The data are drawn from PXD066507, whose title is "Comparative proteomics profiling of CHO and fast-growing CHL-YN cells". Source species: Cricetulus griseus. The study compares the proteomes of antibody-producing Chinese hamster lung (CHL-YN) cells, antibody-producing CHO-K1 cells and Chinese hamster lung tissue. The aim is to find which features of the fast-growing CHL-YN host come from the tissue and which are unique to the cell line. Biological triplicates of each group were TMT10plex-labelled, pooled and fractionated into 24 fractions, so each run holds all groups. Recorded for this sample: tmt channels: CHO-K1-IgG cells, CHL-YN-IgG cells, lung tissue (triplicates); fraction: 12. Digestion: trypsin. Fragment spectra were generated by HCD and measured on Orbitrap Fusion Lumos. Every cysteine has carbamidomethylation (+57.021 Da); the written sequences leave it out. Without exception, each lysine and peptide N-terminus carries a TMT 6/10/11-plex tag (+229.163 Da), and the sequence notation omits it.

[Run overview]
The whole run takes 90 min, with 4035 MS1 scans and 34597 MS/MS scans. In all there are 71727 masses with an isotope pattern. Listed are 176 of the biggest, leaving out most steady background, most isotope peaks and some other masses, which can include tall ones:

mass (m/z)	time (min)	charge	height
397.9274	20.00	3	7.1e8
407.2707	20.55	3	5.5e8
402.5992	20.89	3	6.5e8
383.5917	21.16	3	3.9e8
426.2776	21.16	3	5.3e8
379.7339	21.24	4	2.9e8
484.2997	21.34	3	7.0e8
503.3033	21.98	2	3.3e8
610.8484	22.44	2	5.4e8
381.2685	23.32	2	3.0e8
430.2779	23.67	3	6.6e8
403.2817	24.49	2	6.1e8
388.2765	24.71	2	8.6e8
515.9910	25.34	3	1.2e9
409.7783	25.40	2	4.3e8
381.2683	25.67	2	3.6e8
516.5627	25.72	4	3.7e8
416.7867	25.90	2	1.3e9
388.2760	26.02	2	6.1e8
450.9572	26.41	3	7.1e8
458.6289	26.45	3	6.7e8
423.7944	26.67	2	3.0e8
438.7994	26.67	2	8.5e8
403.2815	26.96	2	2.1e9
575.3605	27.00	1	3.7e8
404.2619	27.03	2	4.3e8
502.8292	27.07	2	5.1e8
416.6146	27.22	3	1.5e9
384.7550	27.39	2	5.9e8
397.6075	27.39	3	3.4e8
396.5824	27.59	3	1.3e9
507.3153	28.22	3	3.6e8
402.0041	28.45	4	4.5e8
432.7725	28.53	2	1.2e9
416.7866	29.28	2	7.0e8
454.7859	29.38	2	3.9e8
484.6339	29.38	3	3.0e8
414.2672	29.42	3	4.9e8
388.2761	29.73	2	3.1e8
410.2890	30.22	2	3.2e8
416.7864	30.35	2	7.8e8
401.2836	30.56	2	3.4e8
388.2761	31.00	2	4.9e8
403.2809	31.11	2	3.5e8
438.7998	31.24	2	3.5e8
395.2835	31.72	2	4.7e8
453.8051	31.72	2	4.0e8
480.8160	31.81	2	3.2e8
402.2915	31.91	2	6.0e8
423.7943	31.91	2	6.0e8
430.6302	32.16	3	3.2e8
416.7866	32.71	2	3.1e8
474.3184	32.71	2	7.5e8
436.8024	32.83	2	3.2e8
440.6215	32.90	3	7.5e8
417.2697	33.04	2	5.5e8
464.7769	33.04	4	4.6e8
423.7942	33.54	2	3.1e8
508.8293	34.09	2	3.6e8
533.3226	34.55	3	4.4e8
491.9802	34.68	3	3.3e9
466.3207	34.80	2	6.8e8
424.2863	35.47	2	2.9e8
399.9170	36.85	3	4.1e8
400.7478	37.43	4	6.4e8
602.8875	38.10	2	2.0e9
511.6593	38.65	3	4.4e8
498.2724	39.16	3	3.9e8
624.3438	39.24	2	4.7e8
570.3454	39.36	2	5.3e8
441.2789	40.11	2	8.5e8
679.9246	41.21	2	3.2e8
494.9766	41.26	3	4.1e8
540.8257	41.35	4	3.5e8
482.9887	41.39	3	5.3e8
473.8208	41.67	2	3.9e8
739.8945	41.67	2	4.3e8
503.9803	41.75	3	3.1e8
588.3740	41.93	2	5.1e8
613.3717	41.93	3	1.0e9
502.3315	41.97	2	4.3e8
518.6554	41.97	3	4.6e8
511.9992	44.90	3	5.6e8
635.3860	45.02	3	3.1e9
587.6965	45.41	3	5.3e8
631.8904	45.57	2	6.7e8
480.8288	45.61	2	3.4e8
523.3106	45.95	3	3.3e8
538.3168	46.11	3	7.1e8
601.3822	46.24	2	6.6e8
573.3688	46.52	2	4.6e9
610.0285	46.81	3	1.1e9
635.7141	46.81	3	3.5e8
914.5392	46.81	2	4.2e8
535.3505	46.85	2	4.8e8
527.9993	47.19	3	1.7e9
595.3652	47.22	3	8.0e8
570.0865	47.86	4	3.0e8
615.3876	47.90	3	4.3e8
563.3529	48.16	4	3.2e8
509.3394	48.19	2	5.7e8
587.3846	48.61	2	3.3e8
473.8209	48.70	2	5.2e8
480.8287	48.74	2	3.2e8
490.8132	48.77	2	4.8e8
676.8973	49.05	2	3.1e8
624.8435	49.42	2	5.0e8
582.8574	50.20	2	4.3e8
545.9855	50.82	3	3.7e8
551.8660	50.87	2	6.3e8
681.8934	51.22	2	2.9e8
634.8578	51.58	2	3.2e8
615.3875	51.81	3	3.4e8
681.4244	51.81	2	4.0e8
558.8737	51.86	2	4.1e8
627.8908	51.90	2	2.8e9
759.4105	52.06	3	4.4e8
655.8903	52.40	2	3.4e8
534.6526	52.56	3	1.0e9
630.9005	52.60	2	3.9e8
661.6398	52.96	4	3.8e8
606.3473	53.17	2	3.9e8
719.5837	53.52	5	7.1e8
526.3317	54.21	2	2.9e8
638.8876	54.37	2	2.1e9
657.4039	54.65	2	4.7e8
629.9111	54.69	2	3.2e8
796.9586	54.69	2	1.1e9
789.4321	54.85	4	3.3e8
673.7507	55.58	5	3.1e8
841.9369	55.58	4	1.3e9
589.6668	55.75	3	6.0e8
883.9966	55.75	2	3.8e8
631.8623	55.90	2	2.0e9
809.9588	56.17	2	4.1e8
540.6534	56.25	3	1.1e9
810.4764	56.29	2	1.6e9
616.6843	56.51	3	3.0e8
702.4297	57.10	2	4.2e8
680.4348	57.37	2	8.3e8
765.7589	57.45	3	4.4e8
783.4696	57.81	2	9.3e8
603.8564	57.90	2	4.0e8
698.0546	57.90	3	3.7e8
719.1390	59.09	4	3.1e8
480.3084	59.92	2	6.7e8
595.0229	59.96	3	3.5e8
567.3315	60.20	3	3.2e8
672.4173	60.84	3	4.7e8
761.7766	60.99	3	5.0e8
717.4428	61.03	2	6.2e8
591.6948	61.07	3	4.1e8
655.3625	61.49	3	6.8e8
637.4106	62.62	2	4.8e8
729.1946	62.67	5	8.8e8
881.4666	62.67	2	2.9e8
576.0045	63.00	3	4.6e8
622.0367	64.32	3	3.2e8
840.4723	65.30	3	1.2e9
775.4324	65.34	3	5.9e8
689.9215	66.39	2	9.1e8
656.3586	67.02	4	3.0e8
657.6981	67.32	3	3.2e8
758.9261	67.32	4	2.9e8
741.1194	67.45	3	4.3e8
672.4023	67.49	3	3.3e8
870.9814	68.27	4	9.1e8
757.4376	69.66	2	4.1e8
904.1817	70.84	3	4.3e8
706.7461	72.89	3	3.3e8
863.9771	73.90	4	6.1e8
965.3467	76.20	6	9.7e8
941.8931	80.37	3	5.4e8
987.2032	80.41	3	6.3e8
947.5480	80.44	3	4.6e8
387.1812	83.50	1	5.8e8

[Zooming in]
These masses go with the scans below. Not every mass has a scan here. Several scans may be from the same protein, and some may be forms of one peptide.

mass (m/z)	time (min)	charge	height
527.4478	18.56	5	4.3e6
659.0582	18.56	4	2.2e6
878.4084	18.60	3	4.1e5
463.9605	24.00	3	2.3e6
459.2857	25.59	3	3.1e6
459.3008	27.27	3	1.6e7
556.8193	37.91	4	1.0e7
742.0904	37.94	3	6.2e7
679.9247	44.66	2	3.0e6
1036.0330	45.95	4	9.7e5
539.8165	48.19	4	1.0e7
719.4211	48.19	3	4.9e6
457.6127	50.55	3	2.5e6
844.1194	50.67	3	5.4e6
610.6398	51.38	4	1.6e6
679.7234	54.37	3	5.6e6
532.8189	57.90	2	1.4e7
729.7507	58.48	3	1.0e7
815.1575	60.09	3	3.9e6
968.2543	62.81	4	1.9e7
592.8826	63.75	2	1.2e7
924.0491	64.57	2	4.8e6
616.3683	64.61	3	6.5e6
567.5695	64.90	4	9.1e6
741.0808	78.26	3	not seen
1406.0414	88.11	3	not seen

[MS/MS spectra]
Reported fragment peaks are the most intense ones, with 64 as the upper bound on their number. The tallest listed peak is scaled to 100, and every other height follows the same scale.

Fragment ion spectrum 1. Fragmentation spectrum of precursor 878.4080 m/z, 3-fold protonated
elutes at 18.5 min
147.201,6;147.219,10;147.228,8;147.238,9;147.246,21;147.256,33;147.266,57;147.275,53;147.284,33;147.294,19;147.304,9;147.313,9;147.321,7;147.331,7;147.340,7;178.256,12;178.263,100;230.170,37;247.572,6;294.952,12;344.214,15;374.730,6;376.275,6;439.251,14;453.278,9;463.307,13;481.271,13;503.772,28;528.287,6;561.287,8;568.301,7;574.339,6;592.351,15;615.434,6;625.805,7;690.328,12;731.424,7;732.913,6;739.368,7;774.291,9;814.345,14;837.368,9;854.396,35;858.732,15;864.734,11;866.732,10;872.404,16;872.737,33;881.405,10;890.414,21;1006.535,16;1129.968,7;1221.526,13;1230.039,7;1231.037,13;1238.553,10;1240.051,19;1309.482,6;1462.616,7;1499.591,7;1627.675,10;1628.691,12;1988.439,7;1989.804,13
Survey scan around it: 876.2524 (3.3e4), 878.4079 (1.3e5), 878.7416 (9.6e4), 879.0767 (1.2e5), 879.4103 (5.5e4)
Leading candidate: NHSGNDERDEEDEERESK, probability 99%
Source protein: PHD finger protein 6 (Phf6, G3HGI3)
Peaks accounted for:
intact tag: 230.170
b6: 854.396
precursor-NH3+++: 872.737
y6++: 503.772
y12++: 890.414
y6: 1006.535
precursor-H2O+++: 872.404
y3: 592.351
b1: 344.214
y5++: 439.251
b12++: 814.345
b2: 481.271
y2: 463.307
b12 M+1: 1628.691
y9++: 690.328
y12-H2O++: 881.405
b12: 1627.675
a2: 453.278
b6-NH3: 837.368
y7++: 561.287
b5: 739.368
b3: 568.301
y4-NH3: 731.424
y8++: 625.805
y1: 376.275
y4++: 374.730
y3-H2O: 574.339

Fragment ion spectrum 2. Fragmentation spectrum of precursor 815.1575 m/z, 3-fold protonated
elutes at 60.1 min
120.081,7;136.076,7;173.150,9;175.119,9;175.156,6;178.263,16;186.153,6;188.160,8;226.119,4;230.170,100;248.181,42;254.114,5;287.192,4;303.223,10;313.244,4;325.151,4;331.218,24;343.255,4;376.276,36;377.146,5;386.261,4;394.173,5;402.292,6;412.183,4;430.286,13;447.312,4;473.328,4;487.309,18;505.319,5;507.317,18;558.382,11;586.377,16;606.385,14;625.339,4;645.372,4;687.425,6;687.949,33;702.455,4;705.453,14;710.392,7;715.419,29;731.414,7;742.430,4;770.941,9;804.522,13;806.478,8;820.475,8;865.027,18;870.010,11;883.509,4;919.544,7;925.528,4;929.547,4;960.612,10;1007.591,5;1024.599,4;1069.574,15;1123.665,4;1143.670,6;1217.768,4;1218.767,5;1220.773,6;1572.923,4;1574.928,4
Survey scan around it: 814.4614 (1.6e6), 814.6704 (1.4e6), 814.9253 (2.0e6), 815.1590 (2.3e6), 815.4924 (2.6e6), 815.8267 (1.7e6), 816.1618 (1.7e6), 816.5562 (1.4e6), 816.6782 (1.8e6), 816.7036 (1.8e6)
Leading candidate: TVGVEPAADGKGVVVVMK, probability 99%
Source protein: Large ribosomal subunit protein eL28 (Rpl28, A0A061HU34)
Peaks accounted for:
intact tag: 230.170
y1: 376.276
y9++: 687.949
b5: 715.419
b1: 331.218
b3: 487.309
y2: 507.317
y13++: 865.027
b4: 586.377
b9: 1069.574
y3: 606.385
y4: 705.453
b2: 430.286
y5: 804.522
b14++: 870.010
a4: 558.382
a1: 303.223
y7: 960.612
b12++: 770.941
b13++: 820.475
b15++: 919.544
a5: 687.425
a2: 402.292
y16++: 1007.591
y14++: 929.547
b7: 883.509
b11++: 742.430
int. PAADG: 412.183

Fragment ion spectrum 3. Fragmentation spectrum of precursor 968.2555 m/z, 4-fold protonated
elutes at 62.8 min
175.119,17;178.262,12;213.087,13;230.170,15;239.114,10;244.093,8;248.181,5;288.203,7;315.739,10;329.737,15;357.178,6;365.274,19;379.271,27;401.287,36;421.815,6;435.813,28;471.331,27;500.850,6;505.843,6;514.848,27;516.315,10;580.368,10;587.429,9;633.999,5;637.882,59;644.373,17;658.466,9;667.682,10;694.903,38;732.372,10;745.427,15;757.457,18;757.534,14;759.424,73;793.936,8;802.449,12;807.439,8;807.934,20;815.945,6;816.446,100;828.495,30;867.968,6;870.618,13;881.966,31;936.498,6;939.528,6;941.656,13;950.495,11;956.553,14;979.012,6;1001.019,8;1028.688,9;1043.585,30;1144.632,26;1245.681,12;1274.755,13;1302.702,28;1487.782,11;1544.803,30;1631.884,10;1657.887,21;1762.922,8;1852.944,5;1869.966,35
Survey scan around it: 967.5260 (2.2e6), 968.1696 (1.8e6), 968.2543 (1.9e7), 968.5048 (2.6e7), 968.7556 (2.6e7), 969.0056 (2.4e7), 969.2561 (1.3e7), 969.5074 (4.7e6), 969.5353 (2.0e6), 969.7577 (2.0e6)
Leading candidate: KAVLASMDNENMHTPDIGGQGTTSQAIQDIIR, probability 99%
Source protein: Isocitrate dehydrogenase [NAD] subunit, mitochondrial (Idh3g, A0A8C2LZK8)
Peaks accounted for:
b11++: 816.446
b10++: 759.424
b8++: 637.882
b9++: 694.903
y3: 401.287
y18: 1869.966
b12++: 881.966
y15: 1544.803
y7: 828.495
y9: 1043.585
y12: 1302.702
b4++: 435.813
b3++: 379.271
b5++: 471.331
b6++: 514.848
y10: 1144.632
y16: 1657.887
b11-NH3++: 807.934
y6: 757.457
y5: 644.373
y1: 175.119
b2++: 329.737
intact tag: 230.170
b3: 757.534
y8: 956.553
b8: 1274.755
b5: 941.656
b4: 870.618
int. PD: 213.087
y11: 1245.681
y14: 1487.782
b13++: 950.495
b11: 1631.884
b14+++: 667.682
int. HT: 239.114
y4: 516.315
b7++: 580.368
b2: 658.466
b1: 587.429
b6: 1028.688
b14++: 1001.019
b11-H2O++: 807.439
int. NE: 244.093
b12: 1762.922
y2: 288.203
y8-NH3: 939.528
b6-H2O++: 505.843
int. IQD: 357.178
b13+++: 633.999
y18-NH3: 1852.944

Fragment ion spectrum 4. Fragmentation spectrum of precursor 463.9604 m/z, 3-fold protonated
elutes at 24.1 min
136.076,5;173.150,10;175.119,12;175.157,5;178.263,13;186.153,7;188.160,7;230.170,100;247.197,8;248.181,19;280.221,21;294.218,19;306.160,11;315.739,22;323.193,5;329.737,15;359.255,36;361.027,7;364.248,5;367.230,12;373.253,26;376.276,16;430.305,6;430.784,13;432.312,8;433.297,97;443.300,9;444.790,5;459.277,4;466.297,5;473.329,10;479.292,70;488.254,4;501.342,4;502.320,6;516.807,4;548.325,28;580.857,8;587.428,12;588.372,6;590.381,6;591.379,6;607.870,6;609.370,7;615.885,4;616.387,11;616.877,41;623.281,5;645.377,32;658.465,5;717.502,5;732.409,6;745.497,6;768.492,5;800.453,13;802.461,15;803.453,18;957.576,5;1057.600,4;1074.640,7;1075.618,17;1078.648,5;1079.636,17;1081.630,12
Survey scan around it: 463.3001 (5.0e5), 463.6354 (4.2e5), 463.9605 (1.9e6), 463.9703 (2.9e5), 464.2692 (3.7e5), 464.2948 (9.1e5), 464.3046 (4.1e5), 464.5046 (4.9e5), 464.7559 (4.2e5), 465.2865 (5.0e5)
Leading candidate: KASPN[Deamidated]GK, probability 99%
Source protein: Beta-arrestin-1 (Arrb1, A0A9J7JK29)
Peaks accounted for:
intact tag: 230.170
y2: 433.297
b5++: 479.292
y4: 645.377
y3: 548.325
b3++: 373.253
b1++: 294.218
y6: 803.453
y1: 376.276
b2++: 329.737
b1: 587.428
y5: 732.409
b3: 745.497
b3-H2O++: 364.248
b5: 957.576
b2: 658.465
a3: 717.502
y4++: 323.193

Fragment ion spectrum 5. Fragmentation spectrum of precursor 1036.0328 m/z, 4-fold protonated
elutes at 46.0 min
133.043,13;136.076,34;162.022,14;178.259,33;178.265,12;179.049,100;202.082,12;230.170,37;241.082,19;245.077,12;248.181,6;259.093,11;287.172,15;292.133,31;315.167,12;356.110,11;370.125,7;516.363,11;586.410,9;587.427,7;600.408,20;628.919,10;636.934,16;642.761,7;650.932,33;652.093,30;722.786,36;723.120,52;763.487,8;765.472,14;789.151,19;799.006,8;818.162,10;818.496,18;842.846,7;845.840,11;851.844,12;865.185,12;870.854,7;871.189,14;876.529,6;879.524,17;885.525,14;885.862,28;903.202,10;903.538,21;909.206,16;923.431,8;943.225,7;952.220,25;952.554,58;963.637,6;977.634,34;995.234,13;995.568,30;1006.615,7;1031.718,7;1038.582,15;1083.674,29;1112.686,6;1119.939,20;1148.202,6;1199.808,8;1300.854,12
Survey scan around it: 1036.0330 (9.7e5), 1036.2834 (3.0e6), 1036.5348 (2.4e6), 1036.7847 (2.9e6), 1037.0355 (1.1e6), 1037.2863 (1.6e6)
Leading candidate: KKSPATPQAKPDGAASTTAEEEEDEYSGGLC, probability 99%
Source protein: Gamma-soluble NSF attachment protein (Napg, A0A8C2MQ89)
Peaks accounted for:
y1: 179.049
b20+++ M+1: 952.554
b12+++ M+1: 723.120
intact tag: 230.170
b12+++: 722.786
Y immonium: 136.076
b10++: 977.634
b6++: 650.932
y2: 292.133
b21+++ M+1: 995.568
b10+++: 652.093
b12++: 1083.674
b18+++ M+1: 885.862
b20+++: 952.220
b5++: 600.408
int. EE-H2O: 241.082
b15+++: 789.151
b16+++ M+1: 818.496
b19+++: 909.206
b18+++: 885.525
b14+++: 765.472
b21+++: 995.234
C(cam) immonium: 133.043
int. ED: 245.077
b6: 1300.854
int. SGG: 202.082
int. SGGL: 315.167
b17+++: 851.844
b3++: 516.363
int. EE: 259.093
b16+++: 818.162
b8++: 763.487
b5: 1199.808
b9++: 799.006
b3: 1031.718
b1: 587.427

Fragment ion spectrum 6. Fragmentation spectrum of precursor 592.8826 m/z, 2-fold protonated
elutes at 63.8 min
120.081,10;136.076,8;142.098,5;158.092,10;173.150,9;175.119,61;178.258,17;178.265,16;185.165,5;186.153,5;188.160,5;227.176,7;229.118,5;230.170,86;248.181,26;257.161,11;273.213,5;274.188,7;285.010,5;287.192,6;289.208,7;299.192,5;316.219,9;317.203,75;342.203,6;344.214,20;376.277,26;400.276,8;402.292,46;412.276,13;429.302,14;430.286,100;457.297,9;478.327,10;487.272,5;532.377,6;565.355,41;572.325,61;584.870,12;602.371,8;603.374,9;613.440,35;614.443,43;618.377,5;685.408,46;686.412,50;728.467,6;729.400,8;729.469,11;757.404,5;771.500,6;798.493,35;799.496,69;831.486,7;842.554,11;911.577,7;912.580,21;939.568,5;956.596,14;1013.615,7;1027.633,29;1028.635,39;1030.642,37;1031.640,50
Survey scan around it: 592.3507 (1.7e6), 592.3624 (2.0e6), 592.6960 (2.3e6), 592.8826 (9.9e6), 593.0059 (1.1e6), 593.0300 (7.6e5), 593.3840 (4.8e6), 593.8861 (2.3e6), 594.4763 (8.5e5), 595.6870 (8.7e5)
Leading candidate: NIDILIVR, probability 99%
Source protein: Isocitrate dehydrogenase [NAD] subunit, mitochondrial (Idh3g, A0A8C2LZK8)
Peaks accounted for:
intact tag: 230.170
y1: 175.119
b3: 572.325
b4: 685.408
y5: 613.440
b5: 798.493
b1: 344.214
a2: 429.302
y7-H2O++: 412.276
y2-NH3: 257.161
y1-NH3: 158.092
b2: 457.297
a1: 316.219
b6: 911.577
y2: 274.188
y6: 728.467
int. IDI: 342.203

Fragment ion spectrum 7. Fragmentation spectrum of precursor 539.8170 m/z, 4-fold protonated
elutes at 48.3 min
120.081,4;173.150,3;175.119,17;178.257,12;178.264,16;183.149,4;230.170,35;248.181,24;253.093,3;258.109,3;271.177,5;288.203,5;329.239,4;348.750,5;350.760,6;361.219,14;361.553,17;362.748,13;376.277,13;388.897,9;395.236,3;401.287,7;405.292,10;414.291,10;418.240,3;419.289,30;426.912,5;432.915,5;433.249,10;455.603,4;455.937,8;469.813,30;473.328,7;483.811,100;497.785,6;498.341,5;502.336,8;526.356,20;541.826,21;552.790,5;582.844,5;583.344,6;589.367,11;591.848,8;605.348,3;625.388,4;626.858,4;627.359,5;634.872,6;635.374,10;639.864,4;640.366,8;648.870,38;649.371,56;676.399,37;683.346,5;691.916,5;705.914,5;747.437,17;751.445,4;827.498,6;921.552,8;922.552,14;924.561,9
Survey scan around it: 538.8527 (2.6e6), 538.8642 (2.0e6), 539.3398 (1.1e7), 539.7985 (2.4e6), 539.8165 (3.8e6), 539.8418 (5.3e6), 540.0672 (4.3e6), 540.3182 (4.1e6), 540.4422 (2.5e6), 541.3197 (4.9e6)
Leading candidate: LKHEDTNLASSTLLR, probability 99%
Source protein: Beta-arrestin-1 (Arrb1, A0A9J7JK29)
Peaks accounted for:
b4++: 483.811
b7++ M+1: 649.371
b7++: 648.870
y6: 676.399
intact tag: 230.170
b3++: 419.289
y7: 747.437
b5+++ M+1: 361.553
y1: 175.119
b5+++: 361.219
y5: 589.367
y4: 502.336
b6++: 591.848
y3: 401.287
b6-H2O++ M+1: 583.344
b2++: 350.760
b6-H2O++: 582.844
y2: 288.203
y2-NH3: 271.177
b7+++: 432.915
b7-H2O++: 639.864

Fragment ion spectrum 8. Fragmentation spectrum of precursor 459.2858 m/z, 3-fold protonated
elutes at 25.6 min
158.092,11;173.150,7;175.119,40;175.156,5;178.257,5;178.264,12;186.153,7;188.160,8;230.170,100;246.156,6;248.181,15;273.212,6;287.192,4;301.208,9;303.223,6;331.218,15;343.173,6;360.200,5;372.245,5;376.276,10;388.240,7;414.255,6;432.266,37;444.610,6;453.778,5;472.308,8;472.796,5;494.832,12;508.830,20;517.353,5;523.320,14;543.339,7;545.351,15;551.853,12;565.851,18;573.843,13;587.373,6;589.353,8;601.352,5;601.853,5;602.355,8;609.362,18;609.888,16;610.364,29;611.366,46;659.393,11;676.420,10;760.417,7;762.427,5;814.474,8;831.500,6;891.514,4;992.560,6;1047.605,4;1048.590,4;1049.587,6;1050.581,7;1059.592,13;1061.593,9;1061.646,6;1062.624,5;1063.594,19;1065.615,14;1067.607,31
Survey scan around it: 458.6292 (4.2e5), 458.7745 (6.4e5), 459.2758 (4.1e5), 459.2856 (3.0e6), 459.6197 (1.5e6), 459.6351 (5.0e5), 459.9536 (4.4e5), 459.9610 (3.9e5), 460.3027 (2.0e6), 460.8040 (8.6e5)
Leading candidate: TTINKNAR, probability 99%
Source protein: Large ribosomal subunit protein eL28 (Rpl28, A0A061HU34)
Peaks accounted for:
intact tag: 230.170
y1: 175.119
b2: 432.266
b5++: 508.830
b6++: 565.851
b3: 545.351
b1: 331.218
y7++: 523.320
y1-NH3: 158.092
b4: 659.393
y5-NH3: 814.474
y5: 831.500
b2-H2O: 414.255
a1: 303.223
y2: 246.156
y3-NH3: 343.173
y6++: 472.796
y3: 360.200
a3: 517.353

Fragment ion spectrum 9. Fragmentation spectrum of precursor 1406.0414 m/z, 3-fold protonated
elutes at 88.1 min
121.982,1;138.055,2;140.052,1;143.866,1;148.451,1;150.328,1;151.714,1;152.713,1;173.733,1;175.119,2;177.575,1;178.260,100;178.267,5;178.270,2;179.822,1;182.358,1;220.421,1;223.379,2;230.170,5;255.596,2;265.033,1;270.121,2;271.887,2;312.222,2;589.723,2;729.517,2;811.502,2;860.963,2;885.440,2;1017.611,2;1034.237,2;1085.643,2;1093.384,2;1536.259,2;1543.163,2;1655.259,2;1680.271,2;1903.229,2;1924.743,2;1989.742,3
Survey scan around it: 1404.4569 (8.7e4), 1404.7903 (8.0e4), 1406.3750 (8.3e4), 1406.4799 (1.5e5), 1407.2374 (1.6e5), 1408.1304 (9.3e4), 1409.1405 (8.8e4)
Leading candidate: no confident match

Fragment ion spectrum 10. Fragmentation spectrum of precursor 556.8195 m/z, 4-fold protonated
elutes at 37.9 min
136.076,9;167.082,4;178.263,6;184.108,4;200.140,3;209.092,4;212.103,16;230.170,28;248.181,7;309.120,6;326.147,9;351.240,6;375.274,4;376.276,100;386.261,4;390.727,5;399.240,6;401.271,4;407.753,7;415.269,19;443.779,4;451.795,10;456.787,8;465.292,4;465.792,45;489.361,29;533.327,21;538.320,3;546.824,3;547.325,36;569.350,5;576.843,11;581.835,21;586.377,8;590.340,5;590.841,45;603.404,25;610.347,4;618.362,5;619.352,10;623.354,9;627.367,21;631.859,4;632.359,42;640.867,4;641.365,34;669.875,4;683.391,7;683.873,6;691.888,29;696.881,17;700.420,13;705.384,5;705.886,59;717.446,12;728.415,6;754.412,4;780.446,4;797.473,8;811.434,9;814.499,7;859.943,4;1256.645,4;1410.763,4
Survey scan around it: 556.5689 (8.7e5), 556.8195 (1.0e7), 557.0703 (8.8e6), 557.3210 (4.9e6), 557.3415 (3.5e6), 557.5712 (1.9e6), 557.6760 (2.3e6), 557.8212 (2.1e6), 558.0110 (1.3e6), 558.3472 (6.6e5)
Leading candidate: NKQTYSTEPNNLK, probability 99%
Source protein: Large ribosomal subunit protein eL28 (Rpl28, A0A061HU34)
Peaks accounted for:
y1: 376.276
b8++: 705.886
b6++: 590.841
b4++: 465.792
b7-H2O++: 632.359
b5++: 547.325
b7++: 641.365
y2: 489.361
intact tag: 230.170
y3: 603.404
b6-H2O++: 581.835
b3++: 415.269
b8-H2O++: 696.881
int. PN: 212.103
y4-NH3: 700.420
y4: 717.446
Y immonium: 136.076
int. PNN: 326.147
b10++: 811.434
y5-NH3: 797.473
y3-NH3: 586.377
b4-H2O++: 456.787
y5: 814.499
y5++: 407.753
b2++: 351.240
y5-NH3++: 399.240
b8: 1410.763
b11-NH3++: 859.943
b9++: 754.412
int. PN-CO: 184.108
b5-H2O++: 538.320

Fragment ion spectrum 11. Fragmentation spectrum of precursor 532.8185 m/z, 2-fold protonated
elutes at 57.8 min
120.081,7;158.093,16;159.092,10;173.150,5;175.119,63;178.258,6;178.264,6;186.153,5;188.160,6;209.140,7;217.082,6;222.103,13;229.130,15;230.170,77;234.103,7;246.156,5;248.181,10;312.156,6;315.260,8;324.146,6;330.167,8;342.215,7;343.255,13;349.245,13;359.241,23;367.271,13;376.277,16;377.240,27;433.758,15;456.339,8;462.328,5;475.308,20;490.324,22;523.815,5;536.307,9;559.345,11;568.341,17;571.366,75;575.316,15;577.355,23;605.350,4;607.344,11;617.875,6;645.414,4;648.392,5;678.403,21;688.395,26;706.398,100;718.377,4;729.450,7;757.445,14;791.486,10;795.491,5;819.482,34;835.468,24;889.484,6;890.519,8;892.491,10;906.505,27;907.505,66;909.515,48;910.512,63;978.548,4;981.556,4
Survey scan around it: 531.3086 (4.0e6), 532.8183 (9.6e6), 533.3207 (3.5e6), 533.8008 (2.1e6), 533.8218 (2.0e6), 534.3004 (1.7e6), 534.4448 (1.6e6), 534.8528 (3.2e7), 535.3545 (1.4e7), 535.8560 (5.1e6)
Leading candidate: FISELAR, probability 99%
Source protein: LOW QUALITY PROTEIN: cytoplasmic FMR1-interacting protein 1 (Cyfip1, A0A9J7JFF9)
Peaks accounted for:
b4: 706.398
intact tag: 230.170
y1: 175.119
b5: 819.482
b1: 377.240
y6: 688.395
b3: 577.355
y3: 359.241
b2: 490.324
a4: 678.403
y1-NH3: 158.093
y5: 575.316
y2-NH3: 229.130
a1: 349.245
b3-H2O: 559.345
a5: 791.486
int. ISE: 330.167
b6: 890.519
F immonium: 120.081
y3-NH3: 342.215
int. ISE-H2O: 312.156
a2: 462.328
y2: 246.156
precursor-H2O++: 523.815

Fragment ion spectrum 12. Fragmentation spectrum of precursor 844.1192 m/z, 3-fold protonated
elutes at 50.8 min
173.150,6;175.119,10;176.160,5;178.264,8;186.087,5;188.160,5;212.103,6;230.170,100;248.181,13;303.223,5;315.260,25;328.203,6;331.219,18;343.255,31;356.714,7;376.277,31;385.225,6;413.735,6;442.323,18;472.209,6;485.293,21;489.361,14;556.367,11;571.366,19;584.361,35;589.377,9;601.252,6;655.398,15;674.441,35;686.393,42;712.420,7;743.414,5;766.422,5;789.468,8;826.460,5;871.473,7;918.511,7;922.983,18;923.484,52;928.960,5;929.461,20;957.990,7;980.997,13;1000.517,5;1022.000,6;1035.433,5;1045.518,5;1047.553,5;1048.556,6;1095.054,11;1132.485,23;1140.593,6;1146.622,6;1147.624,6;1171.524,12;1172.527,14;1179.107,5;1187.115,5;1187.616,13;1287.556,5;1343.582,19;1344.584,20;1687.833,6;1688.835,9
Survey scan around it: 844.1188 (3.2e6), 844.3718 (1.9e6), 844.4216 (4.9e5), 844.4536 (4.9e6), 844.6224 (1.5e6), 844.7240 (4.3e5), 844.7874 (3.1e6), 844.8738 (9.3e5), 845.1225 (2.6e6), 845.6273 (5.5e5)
Leading candidate: IVEN[Deamidated]GQERVEVEEDGQLK, probability 99%
Source protein: DnaJ homolog subfamily B member 6 (LOC100758507, A0A9J7H5T8)
Peaks accounted for:
intact tag: 230.170
b4: 686.393
y4: 674.441
y1: 376.277
b1: 343.255
a1: 315.260
b3: 571.366
y14++: 922.983
b2: 442.323
y2: 489.361
y5: 789.468
b6: 871.473
y6: 918.511
y7 M+1: 1048.556
y8 M+1: 1147.624
y8: 1146.622
b14++: 928.960
y7: 1047.553
b5: 743.414
b7: 1000.517

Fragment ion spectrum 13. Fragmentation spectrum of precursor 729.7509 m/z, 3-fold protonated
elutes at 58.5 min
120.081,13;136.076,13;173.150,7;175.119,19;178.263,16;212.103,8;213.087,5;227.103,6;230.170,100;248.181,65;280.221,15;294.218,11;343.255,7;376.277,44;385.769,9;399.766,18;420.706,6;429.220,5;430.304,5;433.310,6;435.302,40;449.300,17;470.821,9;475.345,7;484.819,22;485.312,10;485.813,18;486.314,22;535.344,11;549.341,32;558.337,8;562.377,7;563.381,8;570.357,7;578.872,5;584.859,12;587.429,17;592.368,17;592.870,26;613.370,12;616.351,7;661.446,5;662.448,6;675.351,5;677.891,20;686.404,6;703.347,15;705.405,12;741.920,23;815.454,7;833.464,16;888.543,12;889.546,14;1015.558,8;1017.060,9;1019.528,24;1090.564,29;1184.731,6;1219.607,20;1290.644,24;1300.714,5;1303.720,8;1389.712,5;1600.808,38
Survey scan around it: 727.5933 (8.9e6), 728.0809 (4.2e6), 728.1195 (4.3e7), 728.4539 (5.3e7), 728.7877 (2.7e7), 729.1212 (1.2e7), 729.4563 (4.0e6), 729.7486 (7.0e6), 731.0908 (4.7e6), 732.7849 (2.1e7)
Leading candidate: KPNVAEAGEQFAQLAR, probability 99%
Source protein: 40-kDa huntingtin-associated protein (LOC113837507, A0A8C2LUP6)
Peaks accounted for:
intact tag: 230.170
y15: 1600.808
b6++: 549.341
y10: 1090.564
y9: 1019.528
y12: 1290.644
b10++: 741.920
b5++: 484.819
y11: 1219.607
b9++: 677.891
y1: 175.119
b3++: 399.766
b1: 587.429
b4++: 449.300
y7: 833.464
F immonium: 120.081
b8++: 613.370
b7++: 584.859
y6: 705.405
b1++: 294.218
y5: 558.337
b11++: 815.454
y13: 1389.712

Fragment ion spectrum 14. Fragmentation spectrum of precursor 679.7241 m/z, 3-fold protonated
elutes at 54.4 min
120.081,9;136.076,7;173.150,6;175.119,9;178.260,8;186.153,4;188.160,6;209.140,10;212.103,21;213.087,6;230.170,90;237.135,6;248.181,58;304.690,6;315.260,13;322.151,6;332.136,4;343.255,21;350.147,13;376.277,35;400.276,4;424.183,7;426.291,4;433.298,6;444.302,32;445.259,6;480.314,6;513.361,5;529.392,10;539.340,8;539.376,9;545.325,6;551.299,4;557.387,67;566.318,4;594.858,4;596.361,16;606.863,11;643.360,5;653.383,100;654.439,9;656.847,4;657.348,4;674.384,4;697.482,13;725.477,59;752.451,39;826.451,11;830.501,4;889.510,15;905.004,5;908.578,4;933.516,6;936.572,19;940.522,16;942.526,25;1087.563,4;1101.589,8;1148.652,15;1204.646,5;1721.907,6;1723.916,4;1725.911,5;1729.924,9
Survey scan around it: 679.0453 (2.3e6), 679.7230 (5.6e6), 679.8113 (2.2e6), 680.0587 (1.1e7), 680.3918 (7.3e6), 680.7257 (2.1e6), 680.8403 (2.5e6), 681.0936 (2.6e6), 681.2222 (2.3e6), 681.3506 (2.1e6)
Leading candidate: ITLPAPNPDHVGGYK, probability 99%
Source protein: Electrogenic aspartate/glutamate antiporter SLC25A13, mitochondrial (Slc25a13, A0A9J7F2J3)
Peaks accounted for:
y4: 653.383
intact tag: 230.170
b3: 557.387
b5: 725.477
y5: 752.451
y1: 376.277
b2: 444.302
b1: 343.255
int. PN: 212.103
b7: 936.572
y3: 596.361
b9: 1148.652
y6: 889.510
int. PDH: 350.147
a5: 697.482
a1: 315.260
int. HV-CO: 209.140
a3: 529.392
b3-H2O: 539.376
b4: 654.439
y8: 1101.589
y2: 539.340
Y immonium: 136.076
int. PNPD: 424.183
int. HV: 237.135
y6++: 445.259
int. PD: 213.087
b10++: 643.360
y8++: 551.299
b2-H2O: 426.291
y10++ M+1: 657.348
y10++: 656.847
a7: 908.578

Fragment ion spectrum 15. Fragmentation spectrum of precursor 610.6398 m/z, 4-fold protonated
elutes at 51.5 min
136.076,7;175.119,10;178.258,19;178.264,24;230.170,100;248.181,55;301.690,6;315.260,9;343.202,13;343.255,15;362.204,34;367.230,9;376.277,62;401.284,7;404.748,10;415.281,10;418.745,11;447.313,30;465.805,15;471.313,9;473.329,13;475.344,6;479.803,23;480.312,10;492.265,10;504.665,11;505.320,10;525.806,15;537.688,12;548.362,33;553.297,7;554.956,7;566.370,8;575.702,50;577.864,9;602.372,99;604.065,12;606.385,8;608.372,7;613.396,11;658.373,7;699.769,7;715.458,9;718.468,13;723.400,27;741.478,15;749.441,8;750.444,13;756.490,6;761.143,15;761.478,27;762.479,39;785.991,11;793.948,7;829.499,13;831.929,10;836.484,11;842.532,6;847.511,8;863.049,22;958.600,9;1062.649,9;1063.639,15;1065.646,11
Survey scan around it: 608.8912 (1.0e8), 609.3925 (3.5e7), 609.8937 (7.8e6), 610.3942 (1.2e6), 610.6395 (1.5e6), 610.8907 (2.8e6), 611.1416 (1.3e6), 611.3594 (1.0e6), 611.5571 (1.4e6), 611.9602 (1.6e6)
Leading candidate: IKEEPVKVNIPEK, probability 99%
Source protein: Lysine-specific demethylase RSBN1L isoform X2 (Rsbn1l, A0A8C2LG69)
Peaks accounted for:
intact tag: 230.170
y3: 602.372
y1: 376.277
b9+++: 575.702
b4++: 479.803
b9++: 863.049
b1: 343.255
y9++: 741.478
y5: 829.499
b8+++: 537.688
b10+++: 613.396
b7+++: 504.665
b3++: 415.281
y2: 505.320
b6++: 577.864
a1: 315.260
y4: 715.458
b4: 958.600
precursor-NH3++++: 606.385
y12+++: 699.769
b7++: 756.490
y3++: 301.690

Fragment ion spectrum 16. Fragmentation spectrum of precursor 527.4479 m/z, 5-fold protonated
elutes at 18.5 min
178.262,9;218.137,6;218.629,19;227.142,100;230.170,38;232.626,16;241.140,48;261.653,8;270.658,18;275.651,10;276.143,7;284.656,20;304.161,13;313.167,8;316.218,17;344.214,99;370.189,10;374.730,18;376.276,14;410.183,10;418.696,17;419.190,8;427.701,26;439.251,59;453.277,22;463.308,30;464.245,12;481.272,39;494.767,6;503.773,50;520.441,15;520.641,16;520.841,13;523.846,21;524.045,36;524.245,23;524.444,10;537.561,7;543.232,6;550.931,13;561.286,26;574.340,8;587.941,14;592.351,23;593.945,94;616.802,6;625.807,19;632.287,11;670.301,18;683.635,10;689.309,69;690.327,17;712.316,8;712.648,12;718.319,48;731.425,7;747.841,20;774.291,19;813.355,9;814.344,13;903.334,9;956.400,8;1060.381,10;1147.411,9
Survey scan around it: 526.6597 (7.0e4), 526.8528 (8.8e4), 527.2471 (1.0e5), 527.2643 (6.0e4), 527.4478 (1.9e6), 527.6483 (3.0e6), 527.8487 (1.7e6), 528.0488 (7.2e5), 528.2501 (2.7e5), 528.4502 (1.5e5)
The same neutral mass as scan 1, in a different charge state and at about the same time. The peaks in common include that scan's y2, y3, y4++, y5++, y6++, y7++, y8++ and y9++.
Leading candidate: NHSGNDERDEEDEERESK, probability 99%
Source protein: PHD finger protein 6 (Phf6, G3HGI3)
Peaks accounted for:
b1: 344.214
y12+++: 593.945
y15+++: 689.309
y5++: 439.251
y6++: 503.773
y16+++: 718.319
b2++: 241.140
b2: 481.272
intact tag: 230.170
precursor-NH3^5: 524.045
y2: 463.308
y7++: 561.286
b6++: 427.701
y3: 592.351
precursor-NH3^5 M+1: 524.245
a2: 453.277
precursor-H2O^5: 523.846
y10++: 747.841
b3++: 284.656
y8++: 625.807
y4++: 374.730
y14+++: 670.301
a1: 316.218
b6-H2O++: 418.696
y9++: 690.327
b2-NH3++: 232.626
y1: 376.276
b4-H2O++: 304.161
y11+++: 550.931
b12++: 814.344
b2-NH3: 464.245
y13+++: 632.287
b5++: 370.189
precursor-NH3^5 M+2: 524.444
b3-H2O++: 275.651
y3-H2O: 574.340
b4++: 313.167
b6-NH3++: 419.190
y4-NH3: 731.425
b3-NH3++: 276.143
y8-H2O++: 616.802
b12+++: 543.232
y6-H2O++: 494.767

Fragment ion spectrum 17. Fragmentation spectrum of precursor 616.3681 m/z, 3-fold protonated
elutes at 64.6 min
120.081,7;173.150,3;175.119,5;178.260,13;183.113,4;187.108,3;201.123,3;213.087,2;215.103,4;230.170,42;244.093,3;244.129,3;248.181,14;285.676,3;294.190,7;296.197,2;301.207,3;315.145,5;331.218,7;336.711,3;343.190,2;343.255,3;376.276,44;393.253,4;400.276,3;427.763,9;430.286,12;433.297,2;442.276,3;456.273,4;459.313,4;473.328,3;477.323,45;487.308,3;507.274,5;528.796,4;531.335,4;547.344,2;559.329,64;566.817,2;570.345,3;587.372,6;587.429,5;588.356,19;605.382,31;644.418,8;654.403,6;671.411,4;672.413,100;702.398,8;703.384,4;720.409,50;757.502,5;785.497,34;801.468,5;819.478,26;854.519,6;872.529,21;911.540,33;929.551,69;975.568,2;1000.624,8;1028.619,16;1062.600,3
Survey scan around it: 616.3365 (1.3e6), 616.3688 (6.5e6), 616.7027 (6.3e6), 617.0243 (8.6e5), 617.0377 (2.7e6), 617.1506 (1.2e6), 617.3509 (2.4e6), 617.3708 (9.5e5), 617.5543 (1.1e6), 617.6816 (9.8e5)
Leading candidate: TVELLSGVVDQTK, probability 99%
Source protein: Electrogenic aspartate/glutamate antiporter SLC25A13, mitochondrial (Slc25a13, A0A9J7F2J3)
Peaks accounted for:
b4: 672.413
b7: 929.551
b3: 559.329
y4: 720.409
y2: 477.323
y1: 376.276
intact tag: 230.170
b5: 785.497
b7-H2O: 911.540
y3: 605.382
y5: 819.478
b6: 872.529
b8: 1028.619
b2: 430.286
a4: 644.418
y4-H2O: 702.398
a8: 1000.624
y3-H2O++: 294.190
b1: 331.218
b6-H2O: 854.519
b4-H2O: 654.403
y3-H2O: 587.372
a5: 757.502
y5-H2O: 801.468
int. VD: 215.103
y2-H2O: 459.313
int. LS-H2O: 183.113
y4-NH3: 703.384
a3: 531.335
int. DQ: 244.093
int. SGV: 244.129
int. VD-CO: 187.108
y8: 1062.600
int. LS: 201.123
y7: 975.568

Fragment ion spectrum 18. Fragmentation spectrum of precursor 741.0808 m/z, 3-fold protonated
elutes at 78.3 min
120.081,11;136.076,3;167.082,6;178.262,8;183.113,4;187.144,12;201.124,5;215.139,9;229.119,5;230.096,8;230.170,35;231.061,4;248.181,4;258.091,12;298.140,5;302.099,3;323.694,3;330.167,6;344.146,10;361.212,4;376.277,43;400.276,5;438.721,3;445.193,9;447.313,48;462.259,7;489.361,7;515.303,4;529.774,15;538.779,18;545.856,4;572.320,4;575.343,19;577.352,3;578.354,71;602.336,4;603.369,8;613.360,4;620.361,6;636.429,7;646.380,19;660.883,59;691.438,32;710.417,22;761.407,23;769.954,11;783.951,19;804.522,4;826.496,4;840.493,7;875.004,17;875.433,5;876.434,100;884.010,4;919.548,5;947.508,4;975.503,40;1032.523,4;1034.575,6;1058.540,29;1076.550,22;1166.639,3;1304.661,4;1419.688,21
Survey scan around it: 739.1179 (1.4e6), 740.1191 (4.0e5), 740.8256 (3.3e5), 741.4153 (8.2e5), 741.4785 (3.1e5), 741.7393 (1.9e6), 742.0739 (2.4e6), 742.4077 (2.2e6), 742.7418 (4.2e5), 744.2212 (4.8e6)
Leading candidate: GLDSWNEDQVLVFLK, probability 90%
Source protein: Sulfhydryl oxidase (Qsox2, A0A8C2MNR9)
Peaks accounted for:
y1: 376.277
intact tag: 230.170
F immonium: 120.081
y3: 636.429
y2: 489.361
b2: 400.276
b3: 515.303
b4: 602.336
Probably co-isolated: MTLADDVTLDDLIMAK, charge 3, m/z 741.74; its peaks: y2 447.313, b2 462.259, b3 575.343, y3 578.354, b4 646.380, y4 691.438, b5 761.407, y5 804.522, b6 876.434, y6 919.548, b7 975.503, y7 1034.575, b8 1076.550, b10 1304.661, b11 1419.688

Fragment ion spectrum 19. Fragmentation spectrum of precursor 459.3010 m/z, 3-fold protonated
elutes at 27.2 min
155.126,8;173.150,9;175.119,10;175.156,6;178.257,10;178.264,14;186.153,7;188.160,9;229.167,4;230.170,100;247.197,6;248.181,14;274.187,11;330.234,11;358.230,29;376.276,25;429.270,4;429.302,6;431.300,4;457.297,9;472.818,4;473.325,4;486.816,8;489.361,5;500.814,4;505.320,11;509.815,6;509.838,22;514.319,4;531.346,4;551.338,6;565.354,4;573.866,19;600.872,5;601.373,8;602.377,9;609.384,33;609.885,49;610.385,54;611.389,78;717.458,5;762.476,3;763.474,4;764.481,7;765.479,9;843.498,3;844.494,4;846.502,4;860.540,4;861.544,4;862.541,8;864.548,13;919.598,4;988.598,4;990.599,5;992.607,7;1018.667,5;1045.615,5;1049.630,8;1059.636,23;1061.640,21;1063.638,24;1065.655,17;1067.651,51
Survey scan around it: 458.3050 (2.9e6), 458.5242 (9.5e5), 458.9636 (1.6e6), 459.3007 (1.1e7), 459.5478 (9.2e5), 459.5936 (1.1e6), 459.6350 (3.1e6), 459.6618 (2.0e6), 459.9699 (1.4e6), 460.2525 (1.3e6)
Leading candidate: none found

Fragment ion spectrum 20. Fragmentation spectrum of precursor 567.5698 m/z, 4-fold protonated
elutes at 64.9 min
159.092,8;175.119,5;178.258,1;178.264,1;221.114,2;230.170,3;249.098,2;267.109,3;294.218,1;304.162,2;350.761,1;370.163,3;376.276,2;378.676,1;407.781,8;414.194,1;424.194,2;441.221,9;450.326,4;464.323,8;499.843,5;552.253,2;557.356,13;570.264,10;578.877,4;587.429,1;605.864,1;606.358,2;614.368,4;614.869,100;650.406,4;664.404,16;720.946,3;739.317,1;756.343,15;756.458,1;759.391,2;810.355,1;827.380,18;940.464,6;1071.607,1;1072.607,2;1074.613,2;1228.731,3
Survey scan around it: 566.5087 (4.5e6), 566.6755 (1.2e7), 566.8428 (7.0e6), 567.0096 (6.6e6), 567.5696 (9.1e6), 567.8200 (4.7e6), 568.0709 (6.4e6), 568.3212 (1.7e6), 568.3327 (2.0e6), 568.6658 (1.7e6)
Leading candidate: KINLADDVLAWEHER, probability 99%
Source protein: BOS complex subunit NCLN (I79_013824, G3HSJ1)
Peaks accounted for:
b7++: 614.869
y6: 827.380
b8++: 664.404
y5: 756.343
b6++: 557.356
y4: 570.264
y3: 441.221
b3++: 407.781
b4++: 464.323
W immonium: 159.092
y7: 940.464
y1: 175.119
b5++: 499.843
b9++: 720.946
y5-NH3++: 370.163
b7: 1228.731
intact tag: 230.170
int. EH: 267.109
y3-NH3: 424.194
y2: 304.162
b7-NH3++: 606.358
int. EH-H2O: 249.098
y4-H2O: 552.253
y3++: 221.114
b7-H2O++: 605.864
y6-NH3: 810.355
y5++: 378.676
b2++: 350.761
b10++: 756.458
y5-NH3: 739.317
y6++: 414.194
b1: 587.429
b1++: 294.218

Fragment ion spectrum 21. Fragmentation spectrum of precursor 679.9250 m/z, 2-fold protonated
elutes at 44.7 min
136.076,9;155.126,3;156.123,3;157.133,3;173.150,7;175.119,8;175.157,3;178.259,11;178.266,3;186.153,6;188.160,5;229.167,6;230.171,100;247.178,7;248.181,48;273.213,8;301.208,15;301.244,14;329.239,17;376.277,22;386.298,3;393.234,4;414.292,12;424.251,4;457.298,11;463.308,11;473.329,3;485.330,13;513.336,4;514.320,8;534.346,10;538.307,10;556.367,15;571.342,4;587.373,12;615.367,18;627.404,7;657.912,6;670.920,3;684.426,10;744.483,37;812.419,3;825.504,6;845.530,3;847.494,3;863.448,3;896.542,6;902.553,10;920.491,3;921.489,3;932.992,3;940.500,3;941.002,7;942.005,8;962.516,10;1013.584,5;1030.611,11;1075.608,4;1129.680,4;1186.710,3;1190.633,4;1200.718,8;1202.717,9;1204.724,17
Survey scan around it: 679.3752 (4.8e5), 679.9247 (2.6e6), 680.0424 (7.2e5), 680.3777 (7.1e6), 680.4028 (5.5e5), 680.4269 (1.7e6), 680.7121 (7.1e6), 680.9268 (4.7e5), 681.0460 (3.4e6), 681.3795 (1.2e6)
Leading candidate: VQGTPLASK, probability 99%
Source protein: rRNA adenine N(6)-methyltransferase (Dimt1, G3GV26)
Peaks accounted for:
intact tag: 230.171
y5: 744.483
y1: 376.277
b4: 615.367
b1: 329.239
a1: 301.244
a4: 587.373
b2: 457.298
y2: 463.308
y8: 1030.611
y3: 534.346
y7: 902.553
b3: 514.320
b6: 825.504
b7: 896.542
y8-NH3: 1013.584
precursor-H2O++: 670.920
y6: 845.530
Probably co-isolated: ALAAAGYDVEKNNSR, charge 3, m/z 679.71; its peaks: y1 175.119, b2 414.292, b3 485.330, b4 556.367, b5 627.404, b6 684.426, b7 847.494, b8 962.516, y7 1075.608, b10 1190.633

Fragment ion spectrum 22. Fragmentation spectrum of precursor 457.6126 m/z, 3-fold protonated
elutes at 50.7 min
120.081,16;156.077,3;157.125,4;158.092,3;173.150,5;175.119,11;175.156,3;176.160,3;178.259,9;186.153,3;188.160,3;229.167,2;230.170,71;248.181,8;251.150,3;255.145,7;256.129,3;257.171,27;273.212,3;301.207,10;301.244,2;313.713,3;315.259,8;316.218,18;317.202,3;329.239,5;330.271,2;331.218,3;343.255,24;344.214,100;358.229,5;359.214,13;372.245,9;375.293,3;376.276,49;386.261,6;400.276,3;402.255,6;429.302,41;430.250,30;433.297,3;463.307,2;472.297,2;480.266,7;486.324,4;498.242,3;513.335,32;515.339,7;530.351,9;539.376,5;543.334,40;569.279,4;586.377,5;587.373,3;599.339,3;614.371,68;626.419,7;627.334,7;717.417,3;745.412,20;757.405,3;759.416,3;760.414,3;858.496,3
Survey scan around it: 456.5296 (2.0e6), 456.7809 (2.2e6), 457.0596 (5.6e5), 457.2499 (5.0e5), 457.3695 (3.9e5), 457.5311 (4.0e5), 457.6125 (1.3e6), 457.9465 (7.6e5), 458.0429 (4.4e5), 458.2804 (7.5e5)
Leading candidate: EAIAMLHK, probability 99%
Source protein: Cohesin subunit SA (Stag2, A0A8C2LM79)
Peaks accounted for:
intact tag: 230.170
b4: 614.371
y1: 376.276
b3: 543.334
y2: 513.335
b2: 430.250
y2++: 257.171
b5: 745.412
b1: 359.214
y3: 626.419
a3: 515.339
a2: 402.255
a4: 586.377
a5: 717.417
a1: 331.218
b6: 858.496
y3++: 313.713

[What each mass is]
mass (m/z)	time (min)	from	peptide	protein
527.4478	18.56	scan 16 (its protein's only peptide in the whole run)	NHSGNDERDEEDEERESK	Phf6 (rests on one peptide)
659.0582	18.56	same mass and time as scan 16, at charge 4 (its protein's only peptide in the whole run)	NHSGNDERDEEDEERESK	Phf6 (rests on one peptide)
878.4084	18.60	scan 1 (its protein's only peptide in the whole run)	NHSGNDERDEEDEERESK	Phf6 (rests on one peptide)
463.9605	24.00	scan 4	KASPN[Deamidated]GK	Arrb1
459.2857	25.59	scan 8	TTINKNAR	Rpl28
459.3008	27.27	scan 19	not assigned	-
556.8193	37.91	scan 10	NKQTYSTEPNNLK	Rpl28
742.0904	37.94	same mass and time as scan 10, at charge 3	NKQTYSTEPNNLK	Rpl28
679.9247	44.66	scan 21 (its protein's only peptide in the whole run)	VQGTPLASK	Dimt1 (rests on one peptide)
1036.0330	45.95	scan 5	KKSPATPQAKPDGAASTTAEEEEDEYSGGLC	Napg
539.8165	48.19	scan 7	LKHEDTNLASSTLLR	Arrb1
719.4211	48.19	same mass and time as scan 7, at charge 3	LKHEDTNLASSTLLR	Arrb1
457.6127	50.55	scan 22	EAIAMLHK	Stag2
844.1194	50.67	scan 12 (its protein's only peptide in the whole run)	IVEN[Deamidated]GQERVEVEEDGQLK	DnaJ homolog subfamily B member 6 (A0A9J7H5T8) (rests on one peptide)
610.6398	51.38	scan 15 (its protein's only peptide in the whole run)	IKEEPVKVNIPEK	Rsbn1l (rests on one peptide)
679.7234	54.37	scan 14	ITLPAPNPDHVGGYK	Slc25a13
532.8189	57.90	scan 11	FISELAR	Cyfip1
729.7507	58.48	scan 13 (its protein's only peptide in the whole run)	KPNVAEAGEQFAQLAR	40-kDa huntingtin-associated protein (A0A8C2LUP6) (rests on one peptide)
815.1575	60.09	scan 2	TVGVEPAADGKGVVVVMK	Rpl28
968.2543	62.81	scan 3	KAVLASMDNENMHTPDIGGQGTTSQAIQDIIR	Idh3g
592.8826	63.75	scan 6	NIDILIVR	Idh3g
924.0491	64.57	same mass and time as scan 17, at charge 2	TVELLSGVVDQTK	Slc25a13
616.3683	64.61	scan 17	TVELLSGVVDQTK	Slc25a13
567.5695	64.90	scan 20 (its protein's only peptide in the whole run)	KINLADDVLAWEHER	BOS complex subunit NCLN (G3HSJ1) (rests on one peptide)
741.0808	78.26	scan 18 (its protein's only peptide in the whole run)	GLDSWNEDQVLVFLK	Qsox2 (rests on one peptide)
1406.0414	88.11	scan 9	not assigned	-

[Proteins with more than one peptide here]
- Scans 2, 8 and 10: 3 peptides of Large ribosomal subunit protein eL28 (Rpl28, A0A061HU34). These scans cover residues 21-33, 48-65 and 80-87 of its 137 residues.
- Scans 3 and 6: 2 peptides of Isocitrate dehydrogenase [NAD] subunit, mitochondrial (Idh3g, A0A8C2LZK8). These scans cover residues 160-167 and 350-381 of its 393 residues.
- Scans 4 and 7: 2 peptides of Beta-arrestin-1 (Arrb1, A0A9J7JK29). These scans cover residues 23-29 and 305-319 of its 430 residues.
- Scans 14 and 17: 2 peptides of Electrogenic aspartate/glutamate antiporter SLC25A13, mitochondrial (Slc25a13, A0A9J7F2J3). These scans cover residues 57-69 and 628-642 of its 676 residues.